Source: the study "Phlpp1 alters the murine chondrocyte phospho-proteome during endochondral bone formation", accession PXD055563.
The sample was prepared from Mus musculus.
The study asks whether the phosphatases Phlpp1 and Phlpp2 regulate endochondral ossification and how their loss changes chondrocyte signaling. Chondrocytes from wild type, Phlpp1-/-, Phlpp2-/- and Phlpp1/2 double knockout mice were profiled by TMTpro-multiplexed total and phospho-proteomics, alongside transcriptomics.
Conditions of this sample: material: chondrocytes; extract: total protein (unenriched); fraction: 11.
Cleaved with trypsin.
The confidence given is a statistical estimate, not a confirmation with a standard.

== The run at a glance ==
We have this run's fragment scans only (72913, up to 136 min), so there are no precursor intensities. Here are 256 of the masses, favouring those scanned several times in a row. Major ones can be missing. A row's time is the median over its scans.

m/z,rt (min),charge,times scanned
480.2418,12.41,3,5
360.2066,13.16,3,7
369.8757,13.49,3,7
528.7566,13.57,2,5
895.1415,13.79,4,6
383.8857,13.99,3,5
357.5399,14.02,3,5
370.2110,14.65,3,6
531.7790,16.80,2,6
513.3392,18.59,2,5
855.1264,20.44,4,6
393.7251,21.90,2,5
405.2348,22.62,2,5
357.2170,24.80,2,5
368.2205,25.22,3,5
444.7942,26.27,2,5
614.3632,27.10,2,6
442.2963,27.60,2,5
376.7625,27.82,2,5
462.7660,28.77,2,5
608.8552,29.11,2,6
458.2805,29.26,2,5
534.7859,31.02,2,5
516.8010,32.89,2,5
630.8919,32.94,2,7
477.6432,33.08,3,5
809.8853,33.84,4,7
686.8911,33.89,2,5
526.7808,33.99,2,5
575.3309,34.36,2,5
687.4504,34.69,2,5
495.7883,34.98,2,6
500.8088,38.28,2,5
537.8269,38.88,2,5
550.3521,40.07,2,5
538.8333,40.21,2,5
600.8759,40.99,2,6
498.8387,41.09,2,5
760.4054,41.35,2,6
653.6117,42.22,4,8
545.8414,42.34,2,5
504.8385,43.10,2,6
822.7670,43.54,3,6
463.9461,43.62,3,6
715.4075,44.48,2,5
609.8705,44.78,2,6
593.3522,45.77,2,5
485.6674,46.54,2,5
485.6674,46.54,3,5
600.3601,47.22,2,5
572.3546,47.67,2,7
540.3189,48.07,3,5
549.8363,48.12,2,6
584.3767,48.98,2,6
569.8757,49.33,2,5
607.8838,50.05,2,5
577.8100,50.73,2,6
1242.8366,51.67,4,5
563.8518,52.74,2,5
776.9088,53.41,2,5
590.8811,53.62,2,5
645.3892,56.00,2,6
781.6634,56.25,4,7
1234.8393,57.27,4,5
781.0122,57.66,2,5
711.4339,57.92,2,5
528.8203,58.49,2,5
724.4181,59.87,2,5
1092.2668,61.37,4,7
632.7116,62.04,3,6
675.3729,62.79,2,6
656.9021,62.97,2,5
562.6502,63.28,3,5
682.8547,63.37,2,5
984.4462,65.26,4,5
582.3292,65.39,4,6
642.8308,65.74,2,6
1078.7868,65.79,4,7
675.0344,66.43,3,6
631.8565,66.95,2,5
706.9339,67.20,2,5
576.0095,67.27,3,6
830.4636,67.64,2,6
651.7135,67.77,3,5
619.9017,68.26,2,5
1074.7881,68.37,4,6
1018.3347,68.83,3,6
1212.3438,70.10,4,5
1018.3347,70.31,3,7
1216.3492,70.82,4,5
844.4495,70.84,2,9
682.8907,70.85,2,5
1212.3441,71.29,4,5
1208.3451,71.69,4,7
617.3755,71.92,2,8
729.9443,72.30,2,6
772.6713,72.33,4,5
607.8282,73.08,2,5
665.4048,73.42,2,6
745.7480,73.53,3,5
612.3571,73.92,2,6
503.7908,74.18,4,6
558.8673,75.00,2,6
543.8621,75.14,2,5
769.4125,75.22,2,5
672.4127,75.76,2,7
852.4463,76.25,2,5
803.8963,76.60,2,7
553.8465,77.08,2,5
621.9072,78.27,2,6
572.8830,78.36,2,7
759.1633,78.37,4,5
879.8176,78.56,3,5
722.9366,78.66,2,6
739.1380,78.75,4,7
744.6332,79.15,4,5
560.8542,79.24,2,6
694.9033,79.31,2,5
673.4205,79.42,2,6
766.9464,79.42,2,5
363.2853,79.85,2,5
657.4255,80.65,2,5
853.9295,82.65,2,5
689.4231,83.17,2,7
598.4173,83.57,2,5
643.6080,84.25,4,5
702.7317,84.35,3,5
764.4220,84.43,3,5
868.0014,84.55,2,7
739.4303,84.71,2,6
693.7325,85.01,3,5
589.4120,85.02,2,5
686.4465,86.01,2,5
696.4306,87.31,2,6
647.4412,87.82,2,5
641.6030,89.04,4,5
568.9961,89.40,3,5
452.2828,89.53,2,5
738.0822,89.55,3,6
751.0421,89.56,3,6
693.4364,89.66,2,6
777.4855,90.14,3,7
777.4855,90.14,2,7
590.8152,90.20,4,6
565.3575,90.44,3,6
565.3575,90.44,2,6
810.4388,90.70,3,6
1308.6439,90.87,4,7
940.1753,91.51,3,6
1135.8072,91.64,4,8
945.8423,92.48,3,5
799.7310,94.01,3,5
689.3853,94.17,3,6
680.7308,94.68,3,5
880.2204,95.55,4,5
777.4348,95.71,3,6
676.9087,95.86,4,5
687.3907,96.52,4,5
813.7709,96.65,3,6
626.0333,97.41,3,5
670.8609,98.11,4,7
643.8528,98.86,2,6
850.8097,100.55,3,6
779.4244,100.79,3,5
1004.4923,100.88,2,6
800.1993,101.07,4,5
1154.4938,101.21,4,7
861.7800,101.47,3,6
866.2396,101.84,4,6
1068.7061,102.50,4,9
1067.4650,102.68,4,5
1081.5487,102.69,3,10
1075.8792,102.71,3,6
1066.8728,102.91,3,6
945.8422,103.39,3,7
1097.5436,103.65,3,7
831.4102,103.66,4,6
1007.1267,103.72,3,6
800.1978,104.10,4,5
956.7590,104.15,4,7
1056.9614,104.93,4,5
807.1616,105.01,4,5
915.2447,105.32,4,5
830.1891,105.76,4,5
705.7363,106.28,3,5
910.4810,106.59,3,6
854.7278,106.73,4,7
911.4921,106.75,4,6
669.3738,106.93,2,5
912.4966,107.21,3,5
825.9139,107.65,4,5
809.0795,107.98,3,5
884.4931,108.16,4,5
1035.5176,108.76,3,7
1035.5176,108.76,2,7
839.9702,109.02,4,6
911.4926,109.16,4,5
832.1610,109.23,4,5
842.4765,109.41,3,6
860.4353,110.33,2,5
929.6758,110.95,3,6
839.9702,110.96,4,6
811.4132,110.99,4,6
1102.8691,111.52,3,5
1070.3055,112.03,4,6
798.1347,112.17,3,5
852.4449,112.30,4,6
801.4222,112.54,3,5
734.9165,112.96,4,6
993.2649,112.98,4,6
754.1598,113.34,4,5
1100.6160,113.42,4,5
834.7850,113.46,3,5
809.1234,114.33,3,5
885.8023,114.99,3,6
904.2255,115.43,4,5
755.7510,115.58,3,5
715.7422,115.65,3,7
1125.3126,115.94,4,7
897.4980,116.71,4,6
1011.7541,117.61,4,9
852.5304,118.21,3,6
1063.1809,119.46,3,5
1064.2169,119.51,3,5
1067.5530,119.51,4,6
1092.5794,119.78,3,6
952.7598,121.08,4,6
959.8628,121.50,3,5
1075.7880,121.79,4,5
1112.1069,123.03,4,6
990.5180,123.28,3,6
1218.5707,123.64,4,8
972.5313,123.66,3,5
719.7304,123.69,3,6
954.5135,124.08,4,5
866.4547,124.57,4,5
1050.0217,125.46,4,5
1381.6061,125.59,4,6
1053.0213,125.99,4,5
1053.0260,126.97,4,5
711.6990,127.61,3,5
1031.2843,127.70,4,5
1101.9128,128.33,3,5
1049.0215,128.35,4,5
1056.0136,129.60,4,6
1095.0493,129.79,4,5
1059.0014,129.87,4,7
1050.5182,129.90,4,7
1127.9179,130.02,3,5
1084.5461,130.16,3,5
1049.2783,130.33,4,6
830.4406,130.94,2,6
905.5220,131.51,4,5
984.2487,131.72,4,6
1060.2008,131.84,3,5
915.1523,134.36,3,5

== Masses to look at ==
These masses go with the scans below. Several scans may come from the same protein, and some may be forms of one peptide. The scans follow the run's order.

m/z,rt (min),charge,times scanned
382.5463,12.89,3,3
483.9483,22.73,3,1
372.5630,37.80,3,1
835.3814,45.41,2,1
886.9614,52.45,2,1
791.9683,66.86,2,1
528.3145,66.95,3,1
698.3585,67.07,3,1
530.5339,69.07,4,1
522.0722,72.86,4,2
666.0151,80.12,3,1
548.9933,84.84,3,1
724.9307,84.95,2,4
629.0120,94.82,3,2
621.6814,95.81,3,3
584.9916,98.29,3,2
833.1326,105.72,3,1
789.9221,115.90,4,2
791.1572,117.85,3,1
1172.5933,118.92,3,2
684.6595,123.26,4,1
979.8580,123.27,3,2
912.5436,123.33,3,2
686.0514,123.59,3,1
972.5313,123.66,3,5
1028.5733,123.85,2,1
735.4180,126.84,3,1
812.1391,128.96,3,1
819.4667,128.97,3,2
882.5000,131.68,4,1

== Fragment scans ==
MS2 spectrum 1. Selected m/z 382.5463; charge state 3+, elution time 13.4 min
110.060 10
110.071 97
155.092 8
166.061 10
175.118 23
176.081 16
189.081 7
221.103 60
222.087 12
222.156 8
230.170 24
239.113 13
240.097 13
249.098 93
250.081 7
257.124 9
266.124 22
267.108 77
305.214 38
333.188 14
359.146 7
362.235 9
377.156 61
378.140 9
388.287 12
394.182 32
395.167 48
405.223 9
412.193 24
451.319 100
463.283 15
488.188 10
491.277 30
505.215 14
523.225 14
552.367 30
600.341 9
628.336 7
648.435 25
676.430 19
Proposed sequence: EHQQATK(tmtpro) (firm, 99%)
Peak identities: 451.319 = y1 | 110.071 = imm H | 249.098 = b2-H2O | 267.108 = b2 | 377.156 = b3-H2O | 395.167 = b3 | 305.214 = cleaved tag | 394.182 = internal HQQ | 552.367 = y2 | 266.124 = internal HQ | 523.225 = b4 | 505.215 = b4-H2O | 239.113 = a2 | 257.124 = internal QQ | 378.140 = b3-NH3 | 189.081 = b3-H2O^2

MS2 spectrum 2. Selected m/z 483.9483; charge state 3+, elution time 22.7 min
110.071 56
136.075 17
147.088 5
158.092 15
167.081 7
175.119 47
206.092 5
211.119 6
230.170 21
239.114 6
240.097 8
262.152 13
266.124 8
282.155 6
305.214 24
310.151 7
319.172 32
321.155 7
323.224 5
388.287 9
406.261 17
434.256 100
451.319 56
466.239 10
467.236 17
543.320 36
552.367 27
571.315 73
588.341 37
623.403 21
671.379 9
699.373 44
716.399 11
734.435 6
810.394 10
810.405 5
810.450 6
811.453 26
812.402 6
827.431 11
Against scan 1, the neutral mass is about 304.21 Da heavier. Shared peaks include scan 1's y1 and y2. Moved by the same mass: scan 1's b2 to 571.315, b3 to 699.373, b4 to 827.431.
Proposed sequence: (tmtpro)-EHQQATK(tmtpro) (firm, 99%)
Peak identities: 434.256 = b1 | 571.315 = b2 | 110.071 = imm H | 451.319 = y1 | 699.373 = b3 | 543.320 = a2 | 552.367 = y2 | 305.214 = cleaved tag | 623.403 = y3 | 406.261 = a1 | 827.431 = b4 | 671.379 = a3 | 266.124 = internal HQ | 734.435 = y4-NH3 | 810.405 = b4-NH3

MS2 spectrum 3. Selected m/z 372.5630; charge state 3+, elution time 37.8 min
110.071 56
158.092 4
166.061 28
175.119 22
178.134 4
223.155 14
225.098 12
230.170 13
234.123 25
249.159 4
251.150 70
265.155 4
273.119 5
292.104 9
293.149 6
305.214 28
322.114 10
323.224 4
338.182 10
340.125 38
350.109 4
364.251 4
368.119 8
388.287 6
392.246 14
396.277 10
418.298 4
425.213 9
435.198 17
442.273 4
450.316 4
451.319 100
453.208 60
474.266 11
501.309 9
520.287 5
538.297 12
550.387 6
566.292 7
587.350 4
Proposed sequence: IHSDIVK(tmtpro) (firm, 98%)
Peak identities: 451.319 = y1 | 251.150 = b2 | 453.208 = b4 | 110.071 = imm H | 340.125 = internal HSD | 305.214 = cleaved tag | 435.198 = b4-H2O | 223.155 = a2 | 538.297 = a5 | 225.098 = internal HS | 322.114 = internal HSD-H2O | 338.182 = b3 | 425.213 = a4 | 566.292 = b5 | 550.387 = y2

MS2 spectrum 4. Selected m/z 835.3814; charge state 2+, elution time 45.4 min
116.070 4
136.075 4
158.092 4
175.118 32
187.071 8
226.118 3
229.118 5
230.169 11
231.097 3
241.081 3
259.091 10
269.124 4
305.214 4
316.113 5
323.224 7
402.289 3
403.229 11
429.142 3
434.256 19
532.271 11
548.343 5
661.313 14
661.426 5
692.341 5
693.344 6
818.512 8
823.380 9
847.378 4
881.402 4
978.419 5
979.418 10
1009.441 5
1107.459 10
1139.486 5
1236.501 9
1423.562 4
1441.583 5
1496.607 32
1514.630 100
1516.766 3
Proposed sequence: (tmtpro)-EEMGEEEEVER (good, 90%) / (tmtpro)-EEMEGEEEVER (speculative, 10%)
The peaks leave doubt about the order of one residue pair.
Peak identities (top candidate): 175.118 = y1 | 434.256 = b1 | 661.313 = y5 | 403.229 = y3 | 532.271 = y4 | 1107.459 = y9 | 1236.501 = y10 | 316.113 = internal GEE | 1009.441 = b6 | 158.092 = y1-NH3 | 305.214 = cleaved tag

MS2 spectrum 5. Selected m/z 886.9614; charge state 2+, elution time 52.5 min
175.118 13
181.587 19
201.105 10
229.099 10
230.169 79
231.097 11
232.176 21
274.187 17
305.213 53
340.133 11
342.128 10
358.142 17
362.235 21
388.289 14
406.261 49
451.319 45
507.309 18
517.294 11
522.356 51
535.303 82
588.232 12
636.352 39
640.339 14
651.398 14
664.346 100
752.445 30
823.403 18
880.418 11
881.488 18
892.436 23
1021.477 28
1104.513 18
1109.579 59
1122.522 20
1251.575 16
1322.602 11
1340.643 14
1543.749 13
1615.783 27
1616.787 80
Proposed sequence: (tmtpro)-TEEPMETEAK(tmtpro) (firm, 99%)
Peak identities: 664.346 = b3 | 535.303 = b2 | 1109.579 = y7 | 305.213 = cleaved tag | 522.356 = y2 | 406.261 = b1 | 451.319 = y1 | 636.352 = a3 | 752.445 = y4 | 1021.477 = b6 | 892.436 = b5 | 1122.522 = b7 | 1104.513 = b7-H2O | 881.488 = y5 | 507.309 = a2 | 358.142 = internal EPM | 1251.575 = b8 | 651.398 = y3 | 588.232 = internal PMETE | 340.133 = internal EPM-H2O | 1322.602 = b9 | 517.294 = b2-H2O | 231.097 = internal ET | 201.105 = internal PM-CO | 229.099 = internal PM

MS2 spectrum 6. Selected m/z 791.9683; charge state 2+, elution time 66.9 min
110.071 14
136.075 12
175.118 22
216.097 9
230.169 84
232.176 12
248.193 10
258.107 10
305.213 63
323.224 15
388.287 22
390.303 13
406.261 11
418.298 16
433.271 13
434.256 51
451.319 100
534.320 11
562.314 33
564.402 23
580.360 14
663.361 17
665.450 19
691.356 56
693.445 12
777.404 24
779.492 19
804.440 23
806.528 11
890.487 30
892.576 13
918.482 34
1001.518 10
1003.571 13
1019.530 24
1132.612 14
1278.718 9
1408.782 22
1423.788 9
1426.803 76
Proposed sequence: (tmtpro)-EQELNTLK(tmtpro) (good, 95%)
Peak identities: 451.319 = y1 | 305.213 = cleaved tag | 691.356 = b3 | 434.256 = b1 | 918.482 = b5 | 562.314 = b2 | 890.487 = a5 | 1019.530 = b6 | 564.402 = y2 | 804.440 = b4 | 779.492 = y4 | 665.450 = y3 | 663.361 = a3 | 1132.612 = b7 | 892.576 = y5 | 406.261 = a1 | 534.320 = a2 | 1001.518 = b6-H2O | 258.107 = internal QE | 216.097 = internal NT

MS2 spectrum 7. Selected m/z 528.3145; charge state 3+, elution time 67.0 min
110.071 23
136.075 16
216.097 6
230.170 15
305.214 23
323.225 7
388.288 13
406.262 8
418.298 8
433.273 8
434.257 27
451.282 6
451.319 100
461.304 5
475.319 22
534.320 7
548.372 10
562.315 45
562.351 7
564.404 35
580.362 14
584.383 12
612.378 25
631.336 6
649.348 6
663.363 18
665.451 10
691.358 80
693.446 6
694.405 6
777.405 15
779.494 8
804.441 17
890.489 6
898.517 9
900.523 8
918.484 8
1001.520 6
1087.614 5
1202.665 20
Same neutral mass as scan 6, in a different charge state and at about the same time. The peaks in common include scan 6's b2, b3, b4, b5, y1, y2, y3 and y4.
Proposed sequence: (tmtpro)-EQELNTLK(tmtpro) (good, 95%)
Peak identities: 451.319 = y1 | 691.358 = b3 | 562.315 = b2 | 564.404 = y2 | 434.257 = b1 | 305.214 = cleaved tag | 663.363 = a3 | 804.441 = b4 | 665.451 = y3 | 406.262 = a1 | 779.494 = y4 | 918.484 = b5 | 534.320 = a2 | 1001.520 = b6-H2O | 890.489 = a5 | 216.097 = internal NT

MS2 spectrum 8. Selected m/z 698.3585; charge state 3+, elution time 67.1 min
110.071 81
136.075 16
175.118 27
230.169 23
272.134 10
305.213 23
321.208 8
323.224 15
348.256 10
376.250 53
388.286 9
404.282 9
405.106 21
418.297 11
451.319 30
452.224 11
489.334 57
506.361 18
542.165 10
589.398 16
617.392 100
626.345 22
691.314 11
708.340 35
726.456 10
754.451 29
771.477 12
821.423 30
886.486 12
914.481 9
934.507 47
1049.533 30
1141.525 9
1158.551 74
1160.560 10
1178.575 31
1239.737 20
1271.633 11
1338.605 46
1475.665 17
Proposed sequence: (tmtpro)-ALQHC(cam)EDLIQQYNR via the M+1 peak (firm, 99%)
Peak identities: 617.392 = b3 | 110.071 = imm H | 1158.551 = b7 | 489.334 = b2 | 376.250 = b1 | 934.507 = y7 | 1338.605 = y10 | 708.340 = y5 | 1178.575 = y9 | 1049.533 = y8 | 821.423 = y6 | 754.451 = b4 | 175.118 = y1 | 305.213 = cleaved tag | 405.106 = internal C(cam)ED | 1475.665 = y11 | 136.075 = imm Y | 589.398 = a3 | 886.486 = a5 | 691.314 = y5-NH3 | 1271.633 = b8 | 452.224 = y3 | 1160.560 = y9-H2O | 348.256 = a1 | 726.456 = a4 | 272.134 = y2-NH3 | 542.165 = internal HC(cam)ED | 914.481 = b5 | 1141.525 = b7-NH3

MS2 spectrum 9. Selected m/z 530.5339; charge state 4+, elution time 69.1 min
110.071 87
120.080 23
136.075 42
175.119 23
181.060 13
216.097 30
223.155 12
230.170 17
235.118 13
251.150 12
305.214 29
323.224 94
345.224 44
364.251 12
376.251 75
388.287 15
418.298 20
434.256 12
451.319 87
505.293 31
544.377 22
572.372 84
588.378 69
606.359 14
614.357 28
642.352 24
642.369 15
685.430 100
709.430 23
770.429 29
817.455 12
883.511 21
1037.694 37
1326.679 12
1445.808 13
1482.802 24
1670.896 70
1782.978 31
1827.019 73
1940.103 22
Proposed sequence: (tmtpro)-SQFSLTN(deam)GMYPHK(tmtpro) (speculative, 35%)
Peak identities: 685.430 = y3 | 451.319 = y1 | 110.071 = imm H | 588.378 = y2 | 136.075 = imm Y | 305.214 = cleaved tag | 120.080 = imm F | 364.251 = a1

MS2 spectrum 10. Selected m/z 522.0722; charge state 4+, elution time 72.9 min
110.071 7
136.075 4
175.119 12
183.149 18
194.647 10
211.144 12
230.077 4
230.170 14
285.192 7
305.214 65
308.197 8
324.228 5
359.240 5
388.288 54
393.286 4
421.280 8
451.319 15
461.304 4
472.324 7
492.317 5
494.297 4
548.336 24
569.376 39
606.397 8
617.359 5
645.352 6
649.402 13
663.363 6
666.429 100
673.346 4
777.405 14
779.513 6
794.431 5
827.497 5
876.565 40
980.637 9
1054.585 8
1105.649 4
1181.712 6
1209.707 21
Proposed sequence: NDK(tmtpro)DK(tmtpro)PLPPLLAR (firm, 99%)
Peak identities: 666.429 = y6 | 305.214 = cleaved tag | 876.565 = y8 | 569.376 = y5 | 548.336 = internal DK(tmtpro) | 1209.707 = b5 | 183.149 = internal PL-CO | 777.405 = b4 | 649.402 = y6-NH3 | 175.119 = y1 | 211.144 = internal PL | 980.637 = internal K(tmtpro)DK(tmtpro) | 421.280 = internal LPPL | 308.197 = internal PLP | 472.324 = y4 | 285.192 = y5^2 | 1181.712 = a5 | 779.513 = y7 | 663.363 = internal DK(tmtpro)D | 645.352 = b3-NH3 | 324.228 = internal PLL | 492.317 = internal PPLLA | 359.240 = y3 | 230.077 = b2

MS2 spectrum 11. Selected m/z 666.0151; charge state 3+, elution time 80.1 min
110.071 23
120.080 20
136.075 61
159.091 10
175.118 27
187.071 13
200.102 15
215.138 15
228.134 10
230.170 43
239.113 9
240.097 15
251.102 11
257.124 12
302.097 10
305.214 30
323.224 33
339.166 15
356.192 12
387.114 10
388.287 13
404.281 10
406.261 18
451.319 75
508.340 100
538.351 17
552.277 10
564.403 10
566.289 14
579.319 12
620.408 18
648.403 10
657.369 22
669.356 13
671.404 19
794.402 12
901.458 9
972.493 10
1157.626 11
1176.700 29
Proposed sequence: ELAQQVQQVADDYGK(tmtpro) (good, 90%)
Peak identities: 508.340 = y2 | 451.319 = y1 | 136.075 = imm Y | 305.214 = cleaved tag | 671.404 = y3 | 215.138 = a2 | 669.356 = b6 | 356.192 = internal QQV | 972.493 = y6 | 302.097 = internal ADD | 552.277 = b5-H2O | 901.458 = y5

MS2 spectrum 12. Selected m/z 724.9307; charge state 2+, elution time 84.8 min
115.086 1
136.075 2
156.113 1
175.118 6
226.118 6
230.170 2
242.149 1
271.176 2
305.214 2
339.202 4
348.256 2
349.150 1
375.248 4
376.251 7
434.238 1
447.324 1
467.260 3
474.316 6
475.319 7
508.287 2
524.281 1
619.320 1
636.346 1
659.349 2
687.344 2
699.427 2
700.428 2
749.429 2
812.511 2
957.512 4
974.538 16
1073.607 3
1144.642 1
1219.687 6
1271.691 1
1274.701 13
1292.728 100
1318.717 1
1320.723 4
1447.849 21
Proposed sequence: (tmtpro)-AVPQLQGYLR (firm, 99%)
Peak identities: 974.538 = y8 | 475.319 = b2 | 376.251 = b1 | 175.118 = y1 | 339.202 = internal PQL | 957.512 = y8-NH3 | 1073.607 = y9 | 467.260 = internal PQLQ | 700.428 = b4 | 508.287 = y4 | 305.214 = cleaved tag | 136.075 = imm Y | 687.344 = internal PQLQGY | 348.256 = a1 | 271.176 = y2-NH3 | 749.429 = y6 | 447.324 = a2 | 349.150 = internal QGY | 524.281 = internal PQLQG | 619.320 = y5-NH3 | 434.238 = y3-NH3 | 636.346 = y5

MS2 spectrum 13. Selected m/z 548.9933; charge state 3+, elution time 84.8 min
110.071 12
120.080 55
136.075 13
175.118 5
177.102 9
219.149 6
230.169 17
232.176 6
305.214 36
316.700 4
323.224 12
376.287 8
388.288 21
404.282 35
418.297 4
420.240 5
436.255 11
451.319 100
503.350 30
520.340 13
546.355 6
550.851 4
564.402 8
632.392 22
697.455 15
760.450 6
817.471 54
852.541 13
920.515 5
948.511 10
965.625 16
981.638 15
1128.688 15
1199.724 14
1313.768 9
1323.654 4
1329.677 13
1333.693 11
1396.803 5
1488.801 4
Proposed sequence: (tmtpro)-VVEQGMFVK(tmtpro) (firm, 99%)
Peak identities: 451.319 = y1 | 120.080 = imm F | 817.471 = b5 | 305.214 = cleaved tag | 404.282 = b1 | 503.350 = b2 | 632.392 = b3 | 697.455 = y3 | 948.511 = b6 | 376.287 = a1 | 760.450 = b4 | 920.515 = a6

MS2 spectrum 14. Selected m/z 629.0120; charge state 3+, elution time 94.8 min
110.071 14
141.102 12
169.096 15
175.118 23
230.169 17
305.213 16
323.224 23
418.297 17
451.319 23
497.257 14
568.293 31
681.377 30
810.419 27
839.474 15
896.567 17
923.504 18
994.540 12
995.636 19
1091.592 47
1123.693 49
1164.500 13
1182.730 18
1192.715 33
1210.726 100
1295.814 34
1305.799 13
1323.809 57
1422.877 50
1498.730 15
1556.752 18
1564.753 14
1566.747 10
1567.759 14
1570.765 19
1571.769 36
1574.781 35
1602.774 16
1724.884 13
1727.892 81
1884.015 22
Proposed sequence: no confident match

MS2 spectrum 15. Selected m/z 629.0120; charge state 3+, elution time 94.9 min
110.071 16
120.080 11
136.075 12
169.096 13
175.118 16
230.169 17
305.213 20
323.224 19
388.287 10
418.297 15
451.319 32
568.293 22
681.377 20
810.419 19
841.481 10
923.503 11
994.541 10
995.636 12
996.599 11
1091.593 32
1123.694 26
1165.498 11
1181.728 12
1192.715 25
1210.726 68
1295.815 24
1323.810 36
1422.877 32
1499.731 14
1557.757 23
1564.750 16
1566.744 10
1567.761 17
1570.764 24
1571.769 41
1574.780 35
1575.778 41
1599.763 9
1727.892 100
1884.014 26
Proposed sequence: (tmtpro)-GGK(tmtpro)NSSPLNC(cam)SR (speculative, 25%) / (tmtpro)-EYYEALPELK(tmtpro), carrying a sodium ion in place of a proton (+21.982 Da) at an undetermined site (speculative, 15%)
Different peptides fit this precursor.
Peak identities (top candidate): 305.213 = cleaved tag | 175.118 = y1

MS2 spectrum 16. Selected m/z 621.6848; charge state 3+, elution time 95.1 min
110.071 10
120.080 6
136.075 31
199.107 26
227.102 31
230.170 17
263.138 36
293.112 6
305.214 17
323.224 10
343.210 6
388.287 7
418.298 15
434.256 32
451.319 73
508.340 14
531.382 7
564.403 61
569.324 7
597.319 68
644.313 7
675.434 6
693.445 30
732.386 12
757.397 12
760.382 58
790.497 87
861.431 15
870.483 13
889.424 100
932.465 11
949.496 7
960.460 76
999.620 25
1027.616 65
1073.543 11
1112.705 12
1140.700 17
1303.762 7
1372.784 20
Proposed sequence: (tmtpro)-EYYEALPELK(tmtpro) (firm, 99%)
Peak identities: 889.424 = b4 | 790.497 = y4 | 960.460 = b5 | 451.319 = y1 | 597.319 = b2 | 564.403 = y2 | 760.382 = b3 | 434.256 = b1 | 136.075 = imm Y | 227.102 = internal PE | 693.445 = y3 | 199.107 = internal PE-CO | 305.214 = cleaved tag | 861.431 = a4 | 732.386 = a3 | 1073.543 = b6 | 932.465 = a5 | 569.324 = a2 | 293.112 = internal YE | 675.434 = y3-H2O

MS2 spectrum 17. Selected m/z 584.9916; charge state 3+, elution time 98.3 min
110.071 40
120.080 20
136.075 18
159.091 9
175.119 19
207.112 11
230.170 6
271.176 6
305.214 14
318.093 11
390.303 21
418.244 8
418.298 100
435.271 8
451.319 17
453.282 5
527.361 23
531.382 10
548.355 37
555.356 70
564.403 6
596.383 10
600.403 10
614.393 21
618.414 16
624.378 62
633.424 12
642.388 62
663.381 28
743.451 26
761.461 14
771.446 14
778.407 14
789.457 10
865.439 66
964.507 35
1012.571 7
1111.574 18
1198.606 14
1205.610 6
Proposed sequence: (tmtpro)-LHSFVSDDIFLR (firm, 99%)
Peak identities: 418.298 = b1 | 555.356 = b2 | 865.439 = y7 | 624.378 = b3-H2O | 642.388 = b3 | 110.071 = imm H | 548.355 = y4 | 964.507 = y8 | 663.381 = y5 | 527.361 = a2 | 614.393 = a3 | 390.303 = a1 | 120.080 = imm F | 175.119 = y1 | 1111.574 = y9 | 1198.606 = y10 | 771.446 = b4-H2O | 305.214 = cleaved tag | 778.407 = y6 | 761.461 = a4 | 318.093 = internal SDD | 789.457 = b4 | 435.271 = y3 | 418.244 = y3-NH3 | 271.176 = y2-NH3 | 1205.610 = b8

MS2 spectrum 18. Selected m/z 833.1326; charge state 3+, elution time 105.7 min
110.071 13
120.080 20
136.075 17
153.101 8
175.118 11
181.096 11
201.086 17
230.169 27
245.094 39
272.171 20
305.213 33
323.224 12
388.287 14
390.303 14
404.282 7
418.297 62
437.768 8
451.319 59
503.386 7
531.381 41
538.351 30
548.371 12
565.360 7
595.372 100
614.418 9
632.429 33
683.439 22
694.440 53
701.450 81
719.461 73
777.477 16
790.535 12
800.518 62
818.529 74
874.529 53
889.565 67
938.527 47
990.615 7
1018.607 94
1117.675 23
Proposed sequence: (tmtpro)-LITSVAEVVNNDPM(ox)VGSK(tmtpro) (firm, 99%)
Peak identities: 595.372 = y3 | 1018.607 = b7 | 701.450 = b4-H2O | 818.529 = b5 | 719.461 = b4 | 889.565 = b6 | 418.297 = b1 | 800.518 = b5-H2O | 451.319 = y1 | 874.529 = y6-CH4SO | 694.440 = y4 | 938.527 = y6 | 531.381 = b2 | 245.094 = internal PM(ox) | 632.429 = b3 | 305.213 = cleaved tag | 538.351 = y2 | 1117.675 = b8 | 201.086 = internal AE | 777.477 = y5-CH4SO | 390.303 = a1 | 790.535 = a5 | 614.418 = b3-H2O | 990.615 = a7 | 503.386 = a2

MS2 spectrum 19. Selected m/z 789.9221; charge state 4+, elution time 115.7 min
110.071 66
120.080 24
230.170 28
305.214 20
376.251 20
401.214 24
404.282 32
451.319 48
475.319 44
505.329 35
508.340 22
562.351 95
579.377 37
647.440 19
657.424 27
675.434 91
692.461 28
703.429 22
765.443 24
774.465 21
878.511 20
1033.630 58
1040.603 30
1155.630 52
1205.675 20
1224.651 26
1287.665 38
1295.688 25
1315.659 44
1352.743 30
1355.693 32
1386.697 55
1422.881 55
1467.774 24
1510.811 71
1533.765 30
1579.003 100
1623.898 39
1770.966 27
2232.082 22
Proposed sequence: (tmtpro)-VASILHDDC(cam)AFLSAFGDLSK(tmtpro)PER (firm, 99%)
Peak identities: 562.351 = b3 | 675.434 = b4 | 1510.811 = y11 | 110.071 = imm H | 1033.630 = y6 | 1386.697 = b10 | 1155.630 = b8 | 475.319 = b2 | 1315.659 = b9 | 1623.898 = y12 | 1287.665 = a9 | 404.282 = b1 | 1533.765 = b11 | 1040.603 = b7 | 1352.743 = y9 | 1770.966 = y13 | 657.424 = b4-H2O | 401.214 = y3 | 120.080 = imm F | 2232.082 = y17 | 1205.675 = y8 | 305.214 = cleaved tag | 647.440 = a4

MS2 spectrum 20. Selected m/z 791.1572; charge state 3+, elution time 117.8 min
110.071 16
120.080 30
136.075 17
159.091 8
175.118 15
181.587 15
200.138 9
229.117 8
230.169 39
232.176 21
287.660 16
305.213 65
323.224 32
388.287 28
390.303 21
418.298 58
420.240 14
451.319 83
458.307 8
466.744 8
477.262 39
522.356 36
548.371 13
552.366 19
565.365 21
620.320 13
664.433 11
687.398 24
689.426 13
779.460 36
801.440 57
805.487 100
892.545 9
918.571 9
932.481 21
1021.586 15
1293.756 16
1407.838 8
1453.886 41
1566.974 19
Proposed sequence: (tmtpro)-IFVDIEK(tmtpro)LPWAK(tmtpro) (firm, 99%)
Peak identities: 805.487 = y4 | 451.319 = y1 | 305.213 = cleaved tag | 418.298 = b1 | 1453.886 = b7 | 779.460 = b4 | 522.356 = y2 | 120.080 = imm F | 565.365 = b2 | 390.303 = a1 | 1566.974 = b8 | 1021.586 = b6 | 664.433 = b3 | 892.545 = b5 | 918.571 = y5 | 159.091 = imm W | 229.117 = internal DI

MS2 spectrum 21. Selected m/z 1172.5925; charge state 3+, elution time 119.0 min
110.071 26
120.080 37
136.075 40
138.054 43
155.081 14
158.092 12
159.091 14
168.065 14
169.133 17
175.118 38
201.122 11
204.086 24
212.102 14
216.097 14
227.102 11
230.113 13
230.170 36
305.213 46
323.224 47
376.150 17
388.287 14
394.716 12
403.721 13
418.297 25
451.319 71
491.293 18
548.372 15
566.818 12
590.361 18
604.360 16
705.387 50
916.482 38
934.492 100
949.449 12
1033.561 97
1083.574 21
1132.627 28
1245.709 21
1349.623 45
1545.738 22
Proposed sequence: (tmtpro)-WVDTQVVLALPYDTPVP(ox)GYMNNTVNTMR via the M+1 peak (fair, 65%) / (tmtpro)-WVDTQVVLALPYDTPVPGYM(ox)NNTVNTMR via the M+1 peak (speculative, 15%)
The site of the modification is ambiguous.
Peak identities (top candidate): 934.492 = b5 | 1033.561 = b6 | 705.387 = b3 | 305.213 = cleaved tag | 136.075 = imm Y | 175.118 = y1 | 916.482 = b5-H2O | 1132.627 = b7 | 1245.709 = b8 | 491.293 = b1 | 590.361 = b2 | 376.150 = internal PYD | 216.097 = internal NT | 159.091 = imm W | 212.102 = internal TQ-H2O | 230.113 = internal TQ | 158.092 = y1-NH3 | 949.449 = y8 | 201.122 = internal TV

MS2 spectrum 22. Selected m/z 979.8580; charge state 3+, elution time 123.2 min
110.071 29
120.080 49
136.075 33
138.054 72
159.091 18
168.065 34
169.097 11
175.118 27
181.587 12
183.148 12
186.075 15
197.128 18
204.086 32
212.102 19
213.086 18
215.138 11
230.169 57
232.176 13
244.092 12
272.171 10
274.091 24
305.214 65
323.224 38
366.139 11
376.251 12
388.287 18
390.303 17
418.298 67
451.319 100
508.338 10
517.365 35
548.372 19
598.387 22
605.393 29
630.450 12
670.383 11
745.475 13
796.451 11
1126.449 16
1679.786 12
Proposed sequence: (tmtpro)-LVIDQIDNGFFSPNQPDLFK(tmtpro) with a sodium ion in place of a proton (+21.982 Da) (unlocalised) (tentative, 40%)
Peak identities: 451.319 = y1 | 418.298 = b1 | 305.214 = cleaved tag | 120.080 = imm F | 517.365 = b2 | 598.387 = y2 | 390.303 = a1 | 745.475 = b4 | 630.450 = b3

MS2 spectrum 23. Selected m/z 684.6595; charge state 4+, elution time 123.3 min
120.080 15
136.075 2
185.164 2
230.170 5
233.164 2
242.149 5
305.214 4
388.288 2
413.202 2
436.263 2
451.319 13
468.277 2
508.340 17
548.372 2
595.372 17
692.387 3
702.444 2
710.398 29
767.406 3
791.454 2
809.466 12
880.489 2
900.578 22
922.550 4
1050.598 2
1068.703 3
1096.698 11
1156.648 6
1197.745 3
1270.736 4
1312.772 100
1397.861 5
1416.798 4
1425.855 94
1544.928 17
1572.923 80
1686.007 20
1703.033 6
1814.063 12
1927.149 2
Proposed sequence: (tmtpro)-YK(tmtpro)PVTDLFLQLVDSGK(tmtpro) (firm, 99%)
Peak identities: 1312.772 = b6 | 1425.855 = b7 | 1572.923 = b8 | 710.398 = y4 | 900.578 = b2 | 1686.007 = b9 | 1544.928 = a8 | 595.372 = y3 | 508.340 = y2 | 120.080 = imm F | 451.319 = y1 | 1814.063 = b10 | 809.466 = y5 | 1096.698 = b4 | 242.149 = internal LQ | 1397.861 = a7 | 922.550 = y6 | 305.214 = cleaved tag | 1197.745 = b5 | 692.387 = y4-H2O | 1068.703 = a4 | 468.277 = b1 | 413.202 = internal PVTD | 136.075 = imm Y | 791.454 = y5-H2O | 1927.149 = b11

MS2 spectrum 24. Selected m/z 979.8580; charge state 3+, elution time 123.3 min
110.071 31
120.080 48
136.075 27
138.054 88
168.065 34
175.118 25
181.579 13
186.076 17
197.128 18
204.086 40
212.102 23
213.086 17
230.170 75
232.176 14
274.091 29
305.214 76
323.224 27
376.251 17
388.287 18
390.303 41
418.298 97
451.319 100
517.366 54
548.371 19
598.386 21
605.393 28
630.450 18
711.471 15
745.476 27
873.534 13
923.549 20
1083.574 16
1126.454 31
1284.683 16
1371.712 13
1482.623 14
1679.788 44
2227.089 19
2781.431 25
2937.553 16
Proposed sequence: (tmtpro)-LVIDQIDNGFFSPNQPDLFK(tmtpro) + a sodium ion in place of a proton (+21.982 Da) (site open) (good, 90%)
Peak identities: 451.319 = y1 | 418.298 = b1 | 305.214 = cleaved tag | 517.366 = b2 | 120.080 = imm F | 390.303 = a1 | 745.476 = b4 | 598.386 = y2 | 2227.089 = b17 | 630.450 = b3 | 2937.553 = parent | 1284.683 = y8 | 711.471 = y3 | 1371.712 = y9 | 873.534 = b5

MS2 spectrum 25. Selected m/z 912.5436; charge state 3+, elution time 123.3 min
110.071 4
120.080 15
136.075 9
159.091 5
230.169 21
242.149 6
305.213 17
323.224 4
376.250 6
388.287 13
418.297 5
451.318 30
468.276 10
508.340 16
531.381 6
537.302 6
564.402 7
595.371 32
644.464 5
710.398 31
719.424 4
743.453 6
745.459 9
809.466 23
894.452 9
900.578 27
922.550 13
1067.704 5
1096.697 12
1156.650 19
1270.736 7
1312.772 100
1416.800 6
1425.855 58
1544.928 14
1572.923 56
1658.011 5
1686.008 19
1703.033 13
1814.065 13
The same neutral mass as scan 23, in a different charge state and at about the same time. Recurring here: that scan's b9, b10, y1, y2, y3, y4, y5 and y6.
Proposed sequence: (tmtpro)-YK(tmtpro)PVTDLFLQLVDSGK(tmtpro) (firm, 99%)
Peak identities: 1312.772 = b6 | 1425.855 = b7 | 1572.923 = b8 | 595.371 = y3 | 710.398 = y4 | 451.318 = y1 | 900.578 = b2 | 809.466 = y5 | 1686.008 = b9 | 305.213 = cleaved tag | 508.340 = y2 | 120.080 = imm F | 1544.928 = a8 | 1814.065 = b10 | 922.550 = y6 | 1096.697 = b4 | 468.276 = b1 | 136.075 = imm Y | 242.149 = internal LQ | 1658.011 = a9

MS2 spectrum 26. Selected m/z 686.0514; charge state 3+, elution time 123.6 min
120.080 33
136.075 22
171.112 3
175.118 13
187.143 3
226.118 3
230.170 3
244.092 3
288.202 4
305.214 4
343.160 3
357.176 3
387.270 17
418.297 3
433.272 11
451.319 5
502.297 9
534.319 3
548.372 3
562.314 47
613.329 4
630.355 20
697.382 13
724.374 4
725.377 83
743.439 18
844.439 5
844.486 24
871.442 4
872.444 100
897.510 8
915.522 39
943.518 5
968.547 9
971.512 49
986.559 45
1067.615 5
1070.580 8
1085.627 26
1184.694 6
Proposed sequence: (tmtpro)-QEYFVVAATLQDVIR (firm, 99%)
Peak identities: 872.444 = b4 | 725.377 = b3 | 971.512 = b5 | 562.314 = b2 | 986.559 = y9 | 915.522 = y8 | 120.080 = imm F | 1085.627 = y10 | 844.486 = y7 | 136.075 = imm Y | 630.355 = y5 | 743.439 = y6 | 387.270 = y3 | 697.382 = a3 | 175.118 = y1 | 433.272 = b1 | 968.547 = y9-H2O | 502.297 = y4 | 897.510 = y8-H2O | 1070.580 = b6 | 1184.694 = y11 | 1067.615 = y10-H2O | 943.518 = a5 | 613.329 = y5-NH3 | 288.202 = y2 | 305.214 = cleaved tag | 171.112 = internal VA | 357.176 = internal LQD | 244.092 = internal QD | 534.319 = a2 | 343.160 = internal QDV

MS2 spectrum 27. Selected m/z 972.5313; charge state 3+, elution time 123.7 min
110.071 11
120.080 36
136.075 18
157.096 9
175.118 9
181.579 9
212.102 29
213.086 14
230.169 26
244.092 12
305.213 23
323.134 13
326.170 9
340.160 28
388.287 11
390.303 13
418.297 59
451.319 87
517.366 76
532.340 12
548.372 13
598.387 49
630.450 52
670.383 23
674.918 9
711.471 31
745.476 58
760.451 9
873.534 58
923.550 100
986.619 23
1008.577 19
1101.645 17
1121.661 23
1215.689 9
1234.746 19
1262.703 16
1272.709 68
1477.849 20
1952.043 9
Against scan 24, the neutral mass is about 21.98 Da lighter. Shared peaks include scan 24's b1, b2, b3, b4, b5, y1, y2 and y3. Shifted by that mass: that scan's y8 to 1262.703.
Proposed sequence: (tmtpro)-LVIDQIDNGFFSPNQPDLFK(tmtpro) (firm, 99%)
Peak identities: 923.550 = y5 | 451.319 = y1 | 517.366 = b2 | 1272.709 = b9 | 418.297 = b1 | 745.476 = b4 | 873.534 = b5 | 630.450 = b3 | 598.387 = y2 | 120.080 = imm F | 711.471 = y3 | 212.102 = internal PN | 340.160 = internal PNQ | 305.213 = cleaved tag | 986.619 = b6 | 1101.645 = b7 | 1262.703 = y8 | 213.086 = internal PD | 390.303 = a1 | 244.092 = internal DQ | 1215.689 = b8 | 326.170 = internal PDL

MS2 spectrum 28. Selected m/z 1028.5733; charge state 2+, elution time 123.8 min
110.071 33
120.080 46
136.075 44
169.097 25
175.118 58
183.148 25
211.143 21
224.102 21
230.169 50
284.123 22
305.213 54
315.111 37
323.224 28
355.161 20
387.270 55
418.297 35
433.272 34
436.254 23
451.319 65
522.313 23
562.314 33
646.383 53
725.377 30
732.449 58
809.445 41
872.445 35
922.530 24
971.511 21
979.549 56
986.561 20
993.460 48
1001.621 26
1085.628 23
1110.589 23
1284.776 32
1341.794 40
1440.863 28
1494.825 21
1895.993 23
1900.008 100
The same neutral mass as scan 26, in a different charge state and at about the same time. Shared peaks include scan 26's b2, b3, b4, b5, y1, y3, y9 and y10.
Proposed sequence: (tmtpro)-QEYFVVAATLQDVIR (firm, 99%)
Peak identities: 175.118 = y1 | 387.270 = y3 | 305.213 = cleaved tag | 120.080 = imm F | 136.075 = imm Y | 872.445 = b4 | 433.272 = b1 | 562.314 = b2 | 725.377 = b3 | 1085.628 = y10 | 1494.825 = y13 | 971.511 = b5 | 986.561 = y9

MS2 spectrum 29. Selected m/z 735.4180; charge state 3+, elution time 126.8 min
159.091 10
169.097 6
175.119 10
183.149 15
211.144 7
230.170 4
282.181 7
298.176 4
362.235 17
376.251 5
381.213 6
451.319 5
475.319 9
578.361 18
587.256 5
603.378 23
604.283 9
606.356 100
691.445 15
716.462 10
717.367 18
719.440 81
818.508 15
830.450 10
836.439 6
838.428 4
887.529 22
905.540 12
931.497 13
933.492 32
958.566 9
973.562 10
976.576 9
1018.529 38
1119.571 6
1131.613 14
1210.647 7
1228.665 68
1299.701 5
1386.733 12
Proposed sequence: (tmtpro)-GPFLVSAPLSTIINWER (firm, 99%)
Peak identities: 606.356 = b3 | 719.440 = b4 | 1228.665 = y10 | 1018.529 = y8 | 887.529 = b6-H2O | 717.367 = y5 | 578.361 = a3 | 362.235 = b1 | 691.445 = a4 | 818.508 = b5 | 183.149 = internal PL-CO | 1131.613 = y9 | 931.497 = y7 | 1386.733 = y12 | 905.540 = b6 | 175.119 = y1 | 159.091 = imm W | 830.450 = y6 | 958.566 = b7-H2O | 976.576 = b7 | 604.283 = y4 | 282.181 = internal APL | 211.144 = internal PL | 1210.647 = y10-H2O | 169.097 = internal AP | 1299.701 = y11 | 587.256 = y4-NH3 | 298.176 = internal PLS

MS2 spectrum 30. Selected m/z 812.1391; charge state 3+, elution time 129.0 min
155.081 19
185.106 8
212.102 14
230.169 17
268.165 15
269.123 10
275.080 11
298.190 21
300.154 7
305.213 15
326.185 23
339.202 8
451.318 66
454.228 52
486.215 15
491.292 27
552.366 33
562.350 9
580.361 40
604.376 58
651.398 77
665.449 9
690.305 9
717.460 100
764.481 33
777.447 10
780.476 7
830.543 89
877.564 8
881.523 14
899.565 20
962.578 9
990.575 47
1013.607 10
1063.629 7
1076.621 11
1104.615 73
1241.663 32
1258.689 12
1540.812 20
Proposed sequence: (tmtpro)-WLLLC(cam)NPGLADLIAEK(tmtpro) (firm, 99%)
Peak identities: 717.460 = b3 | 830.543 = b4 | 651.398 = y3 | 1104.615 = b6 | 451.318 = y1 | 604.376 = b2 | 454.228 = internal PGLAD | 990.575 = b5 | 580.361 = y2 | 764.481 = y4 | 1241.663 = b8-NH3 | 491.292 = b1 | 1540.812 = b11-NH3 | 155.081 = internal PG | 305.213 = cleaved tag | 268.165 = internal PGL | 212.102 = internal NP | 1258.689 = b8 | 1076.621 = a6 | 275.080 = internal C(cam)N | 269.123 = internal NPG | 962.578 = a5 | 562.350 = y2-H2O | 339.202 = internal PGLA | 877.564 = y5 | 300.154 = internal LAD | 1063.629 = y7

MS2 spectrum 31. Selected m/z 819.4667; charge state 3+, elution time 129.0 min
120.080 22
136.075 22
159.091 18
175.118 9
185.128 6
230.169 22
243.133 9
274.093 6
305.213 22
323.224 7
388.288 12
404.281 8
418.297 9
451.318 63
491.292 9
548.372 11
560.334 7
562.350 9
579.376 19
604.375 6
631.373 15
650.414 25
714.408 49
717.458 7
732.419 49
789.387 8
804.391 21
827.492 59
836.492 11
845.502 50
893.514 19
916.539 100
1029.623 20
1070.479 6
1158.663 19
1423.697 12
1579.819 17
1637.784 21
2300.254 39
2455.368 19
Proposed sequence: (tmtpro)-PSAATLALEYLQGWAQK(tmtpro) via the M+1 peak (good, 90%)
Peak identities: 916.539 = b7 | 451.318 = y1 | 827.492 = b6-H2O | 845.502 = b6 | 714.408 = b5-H2O | 732.419 = b5 | 650.414 = y3 | 305.213 = cleaved tag | 136.075 = imm Y | 1029.623 = b8 | 893.514 = y5 | 2455.368 = parent | 579.376 = y2 | 1158.663 = b9 | 159.091 = imm W | 631.373 = b4 | 836.492 = y4 | 562.350 = y2-NH3 | 243.133 = internal LE | 560.334 = b3 | 185.128 = internal LA

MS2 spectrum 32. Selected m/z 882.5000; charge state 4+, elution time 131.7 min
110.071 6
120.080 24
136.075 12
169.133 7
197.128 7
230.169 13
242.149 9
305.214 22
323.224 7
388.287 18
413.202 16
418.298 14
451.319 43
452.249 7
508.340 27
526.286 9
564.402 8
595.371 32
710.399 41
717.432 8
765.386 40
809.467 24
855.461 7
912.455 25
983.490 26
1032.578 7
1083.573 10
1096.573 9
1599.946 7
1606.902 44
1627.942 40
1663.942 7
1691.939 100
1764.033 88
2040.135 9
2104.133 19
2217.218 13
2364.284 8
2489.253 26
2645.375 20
Compared with scan 25, this peptide measures about 791.36 Da heavier. Recurring here: that scan's y1, y2, y3, y4 and y5. Moved by the same mass: that scan's b2 to 1691.939 (b9 here), b6 to 2104.133 (b13 here), b7 to 2217.218 (b14 here), b8 to 2364.284 (b15 here).
Proposed sequence: (tmtpro)-M(ox)ANQFALYK(tmtpro)PVTDLFLQLVDSGK(tmtpro) (firm, 99%)
Peak identities: 1691.939 = b9 | 451.319 = y1 | 710.399 = y4 | 1627.942 = b9-CH4SO | 765.386 = b4 | 595.371 = y3 | 508.340 = y2 | 983.490 = b6 | 912.455 = b5 | 120.080 = imm F | 809.467 = y5 | 305.214 = cleaved tag | 2104.133 = b13 | 413.202 = internal PVTD | 2217.218 = b14 | 136.075 = imm Y | 2040.135 = b13-CH4SO | 526.286 = internal PVTDL | 1096.573 = b7 | 242.149 = internal LQ | 2364.284 = b15 | 197.128 = internal PV | 169.133 = internal PV-CO | 1032.578 = b7-CH4SO | 1663.942 = a9 | 452.249 = b1

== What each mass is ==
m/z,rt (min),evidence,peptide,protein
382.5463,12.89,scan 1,EHQQATK(tmtpro),Usp15
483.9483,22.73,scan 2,(tmtpro)-EHQQATK(tmtpro),Usp15
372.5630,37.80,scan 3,IHSDIVK(tmtpro),Pygl
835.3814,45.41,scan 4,(tmtpro)-EEMGEEEEVER,Chd4
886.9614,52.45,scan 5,(tmtpro)-TEEPMETEAK(tmtpro),Chd4
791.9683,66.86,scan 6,(tmtpro)-EQELNTLK(tmtpro),Top2a (or a close relative)
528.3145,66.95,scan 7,(tmtpro)-EQELNTLK(tmtpro),Top2a (or a close relative)
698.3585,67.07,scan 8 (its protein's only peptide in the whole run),(tmtpro)-ALQHC(cam)EDLIQQYNR via the M+1 peak,Wapl (rests on one peptide)
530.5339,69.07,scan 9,(tmtpro)-SQFSLTN(deam)GMYPHK(tmtpro) (only a guess),"Rpl6, if the peptide is right"
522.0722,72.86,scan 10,NDK(tmtpro)DK(tmtpro)PLPPLLAR,Chd4
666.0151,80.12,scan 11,ELAQQVQQVADDYGK(tmtpro),Ddx17
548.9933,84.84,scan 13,(tmtpro)-VVEQGMFVK(tmtpro),Usp15
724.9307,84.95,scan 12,(tmtpro)-AVPQLQGYLR,Rpl6
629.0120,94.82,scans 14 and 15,(tmtpro)-GGK(tmtpro)NSSPLNC(cam)SR (only a guess),-
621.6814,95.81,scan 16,(tmtpro)-EYYEALPELK(tmtpro),Pygl
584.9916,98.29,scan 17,(tmtpro)-LHSFVSDDIFLR,Pygl
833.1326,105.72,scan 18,(tmtpro)-LITSVAEVVNNDPM(ox)VGSK(tmtpro),Pygl
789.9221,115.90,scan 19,(tmtpro)-VASILHDDC(cam)AFLSAFGDLSK(tmtpro)PER,Erp44
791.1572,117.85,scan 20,(tmtpro)-IFVDIEK(tmtpro)LPWAK(tmtpro),Pygl
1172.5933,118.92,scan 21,(tmtpro)-WVDTQVVLALPYDTPVP(ox)GYMNNTVNTMR via the M+1 peak (uncertain),"Pygl, if the peptide is right"
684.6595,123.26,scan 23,(tmtpro)-YK(tmtpro)PVTDLFLQLVDSGK(tmtpro),Lrpprc
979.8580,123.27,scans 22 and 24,(tmtpro)-LVIDQIDNGFFSPNQPDLFK(tmtpro) with a sodium ion in place of a proton (+21.982 Da); the site is not settled,Pygl
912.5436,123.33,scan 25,(tmtpro)-YK(tmtpro)PVTDLFLQLVDSGK(tmtpro),Lrpprc
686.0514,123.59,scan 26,(tmtpro)-QEYFVVAATLQDVIR,Pygl
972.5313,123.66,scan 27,(tmtpro)-LVIDQIDNGFFSPNQPDLFK(tmtpro),Pygl
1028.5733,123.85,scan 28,(tmtpro)-QEYFVVAATLQDVIR,Pygl
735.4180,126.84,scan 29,(tmtpro)-GPFLVSAPLSTIINWER,Chd4
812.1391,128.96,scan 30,(tmtpro)-WLLLC(cam)NPGLADLIAEK(tmtpro),Pygl
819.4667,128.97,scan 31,(tmtpro)-PSAATLALEYLQGWAQK(tmtpro) via the M+1 peak,-
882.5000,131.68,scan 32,(tmtpro)-M(ox)ANQFALYK(tmtpro)PVTDLFLQLVDSGK(tmtpro),Lrpprc

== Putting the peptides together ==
- Scans 1, 2 and 13: 2 peptides of Ubiquitin carboxyl-terminal hydrolase 15 (Usp15, Q8R5H1). These scans cover residues 117-125 and 814-820 of its 981 residues.
- Scans 3, 16, 17, 18, 20, 24, 26, 27, 28 and 30: 8 peptides of Glycogen phosphorylase, liver form (Pygl, Q9ET01). These scans cover residues 296-310, 353-364, 459-465, 492-507, 522-533, 623-640 and 731-760 of its 850 residues. Scans 21 and 22 may belong here too.
- Scans 4, 5, 10 and 29: 4 peptides of Chromodomain-helicase-DNA-binding protein 4 (Chd4, Q6PDQ2). These scans cover residues 769-785, 1283-1293, 1387-1399 and 1630-1639 of its 1915 residues.
- Scans 23, 25 and 32: 2 peptides of Leucine-rich PPR motif-containing protein, mitochondrial (Lrpprc, Q6PB66). These scans cover residues 1242-1264 of its 1392 residues.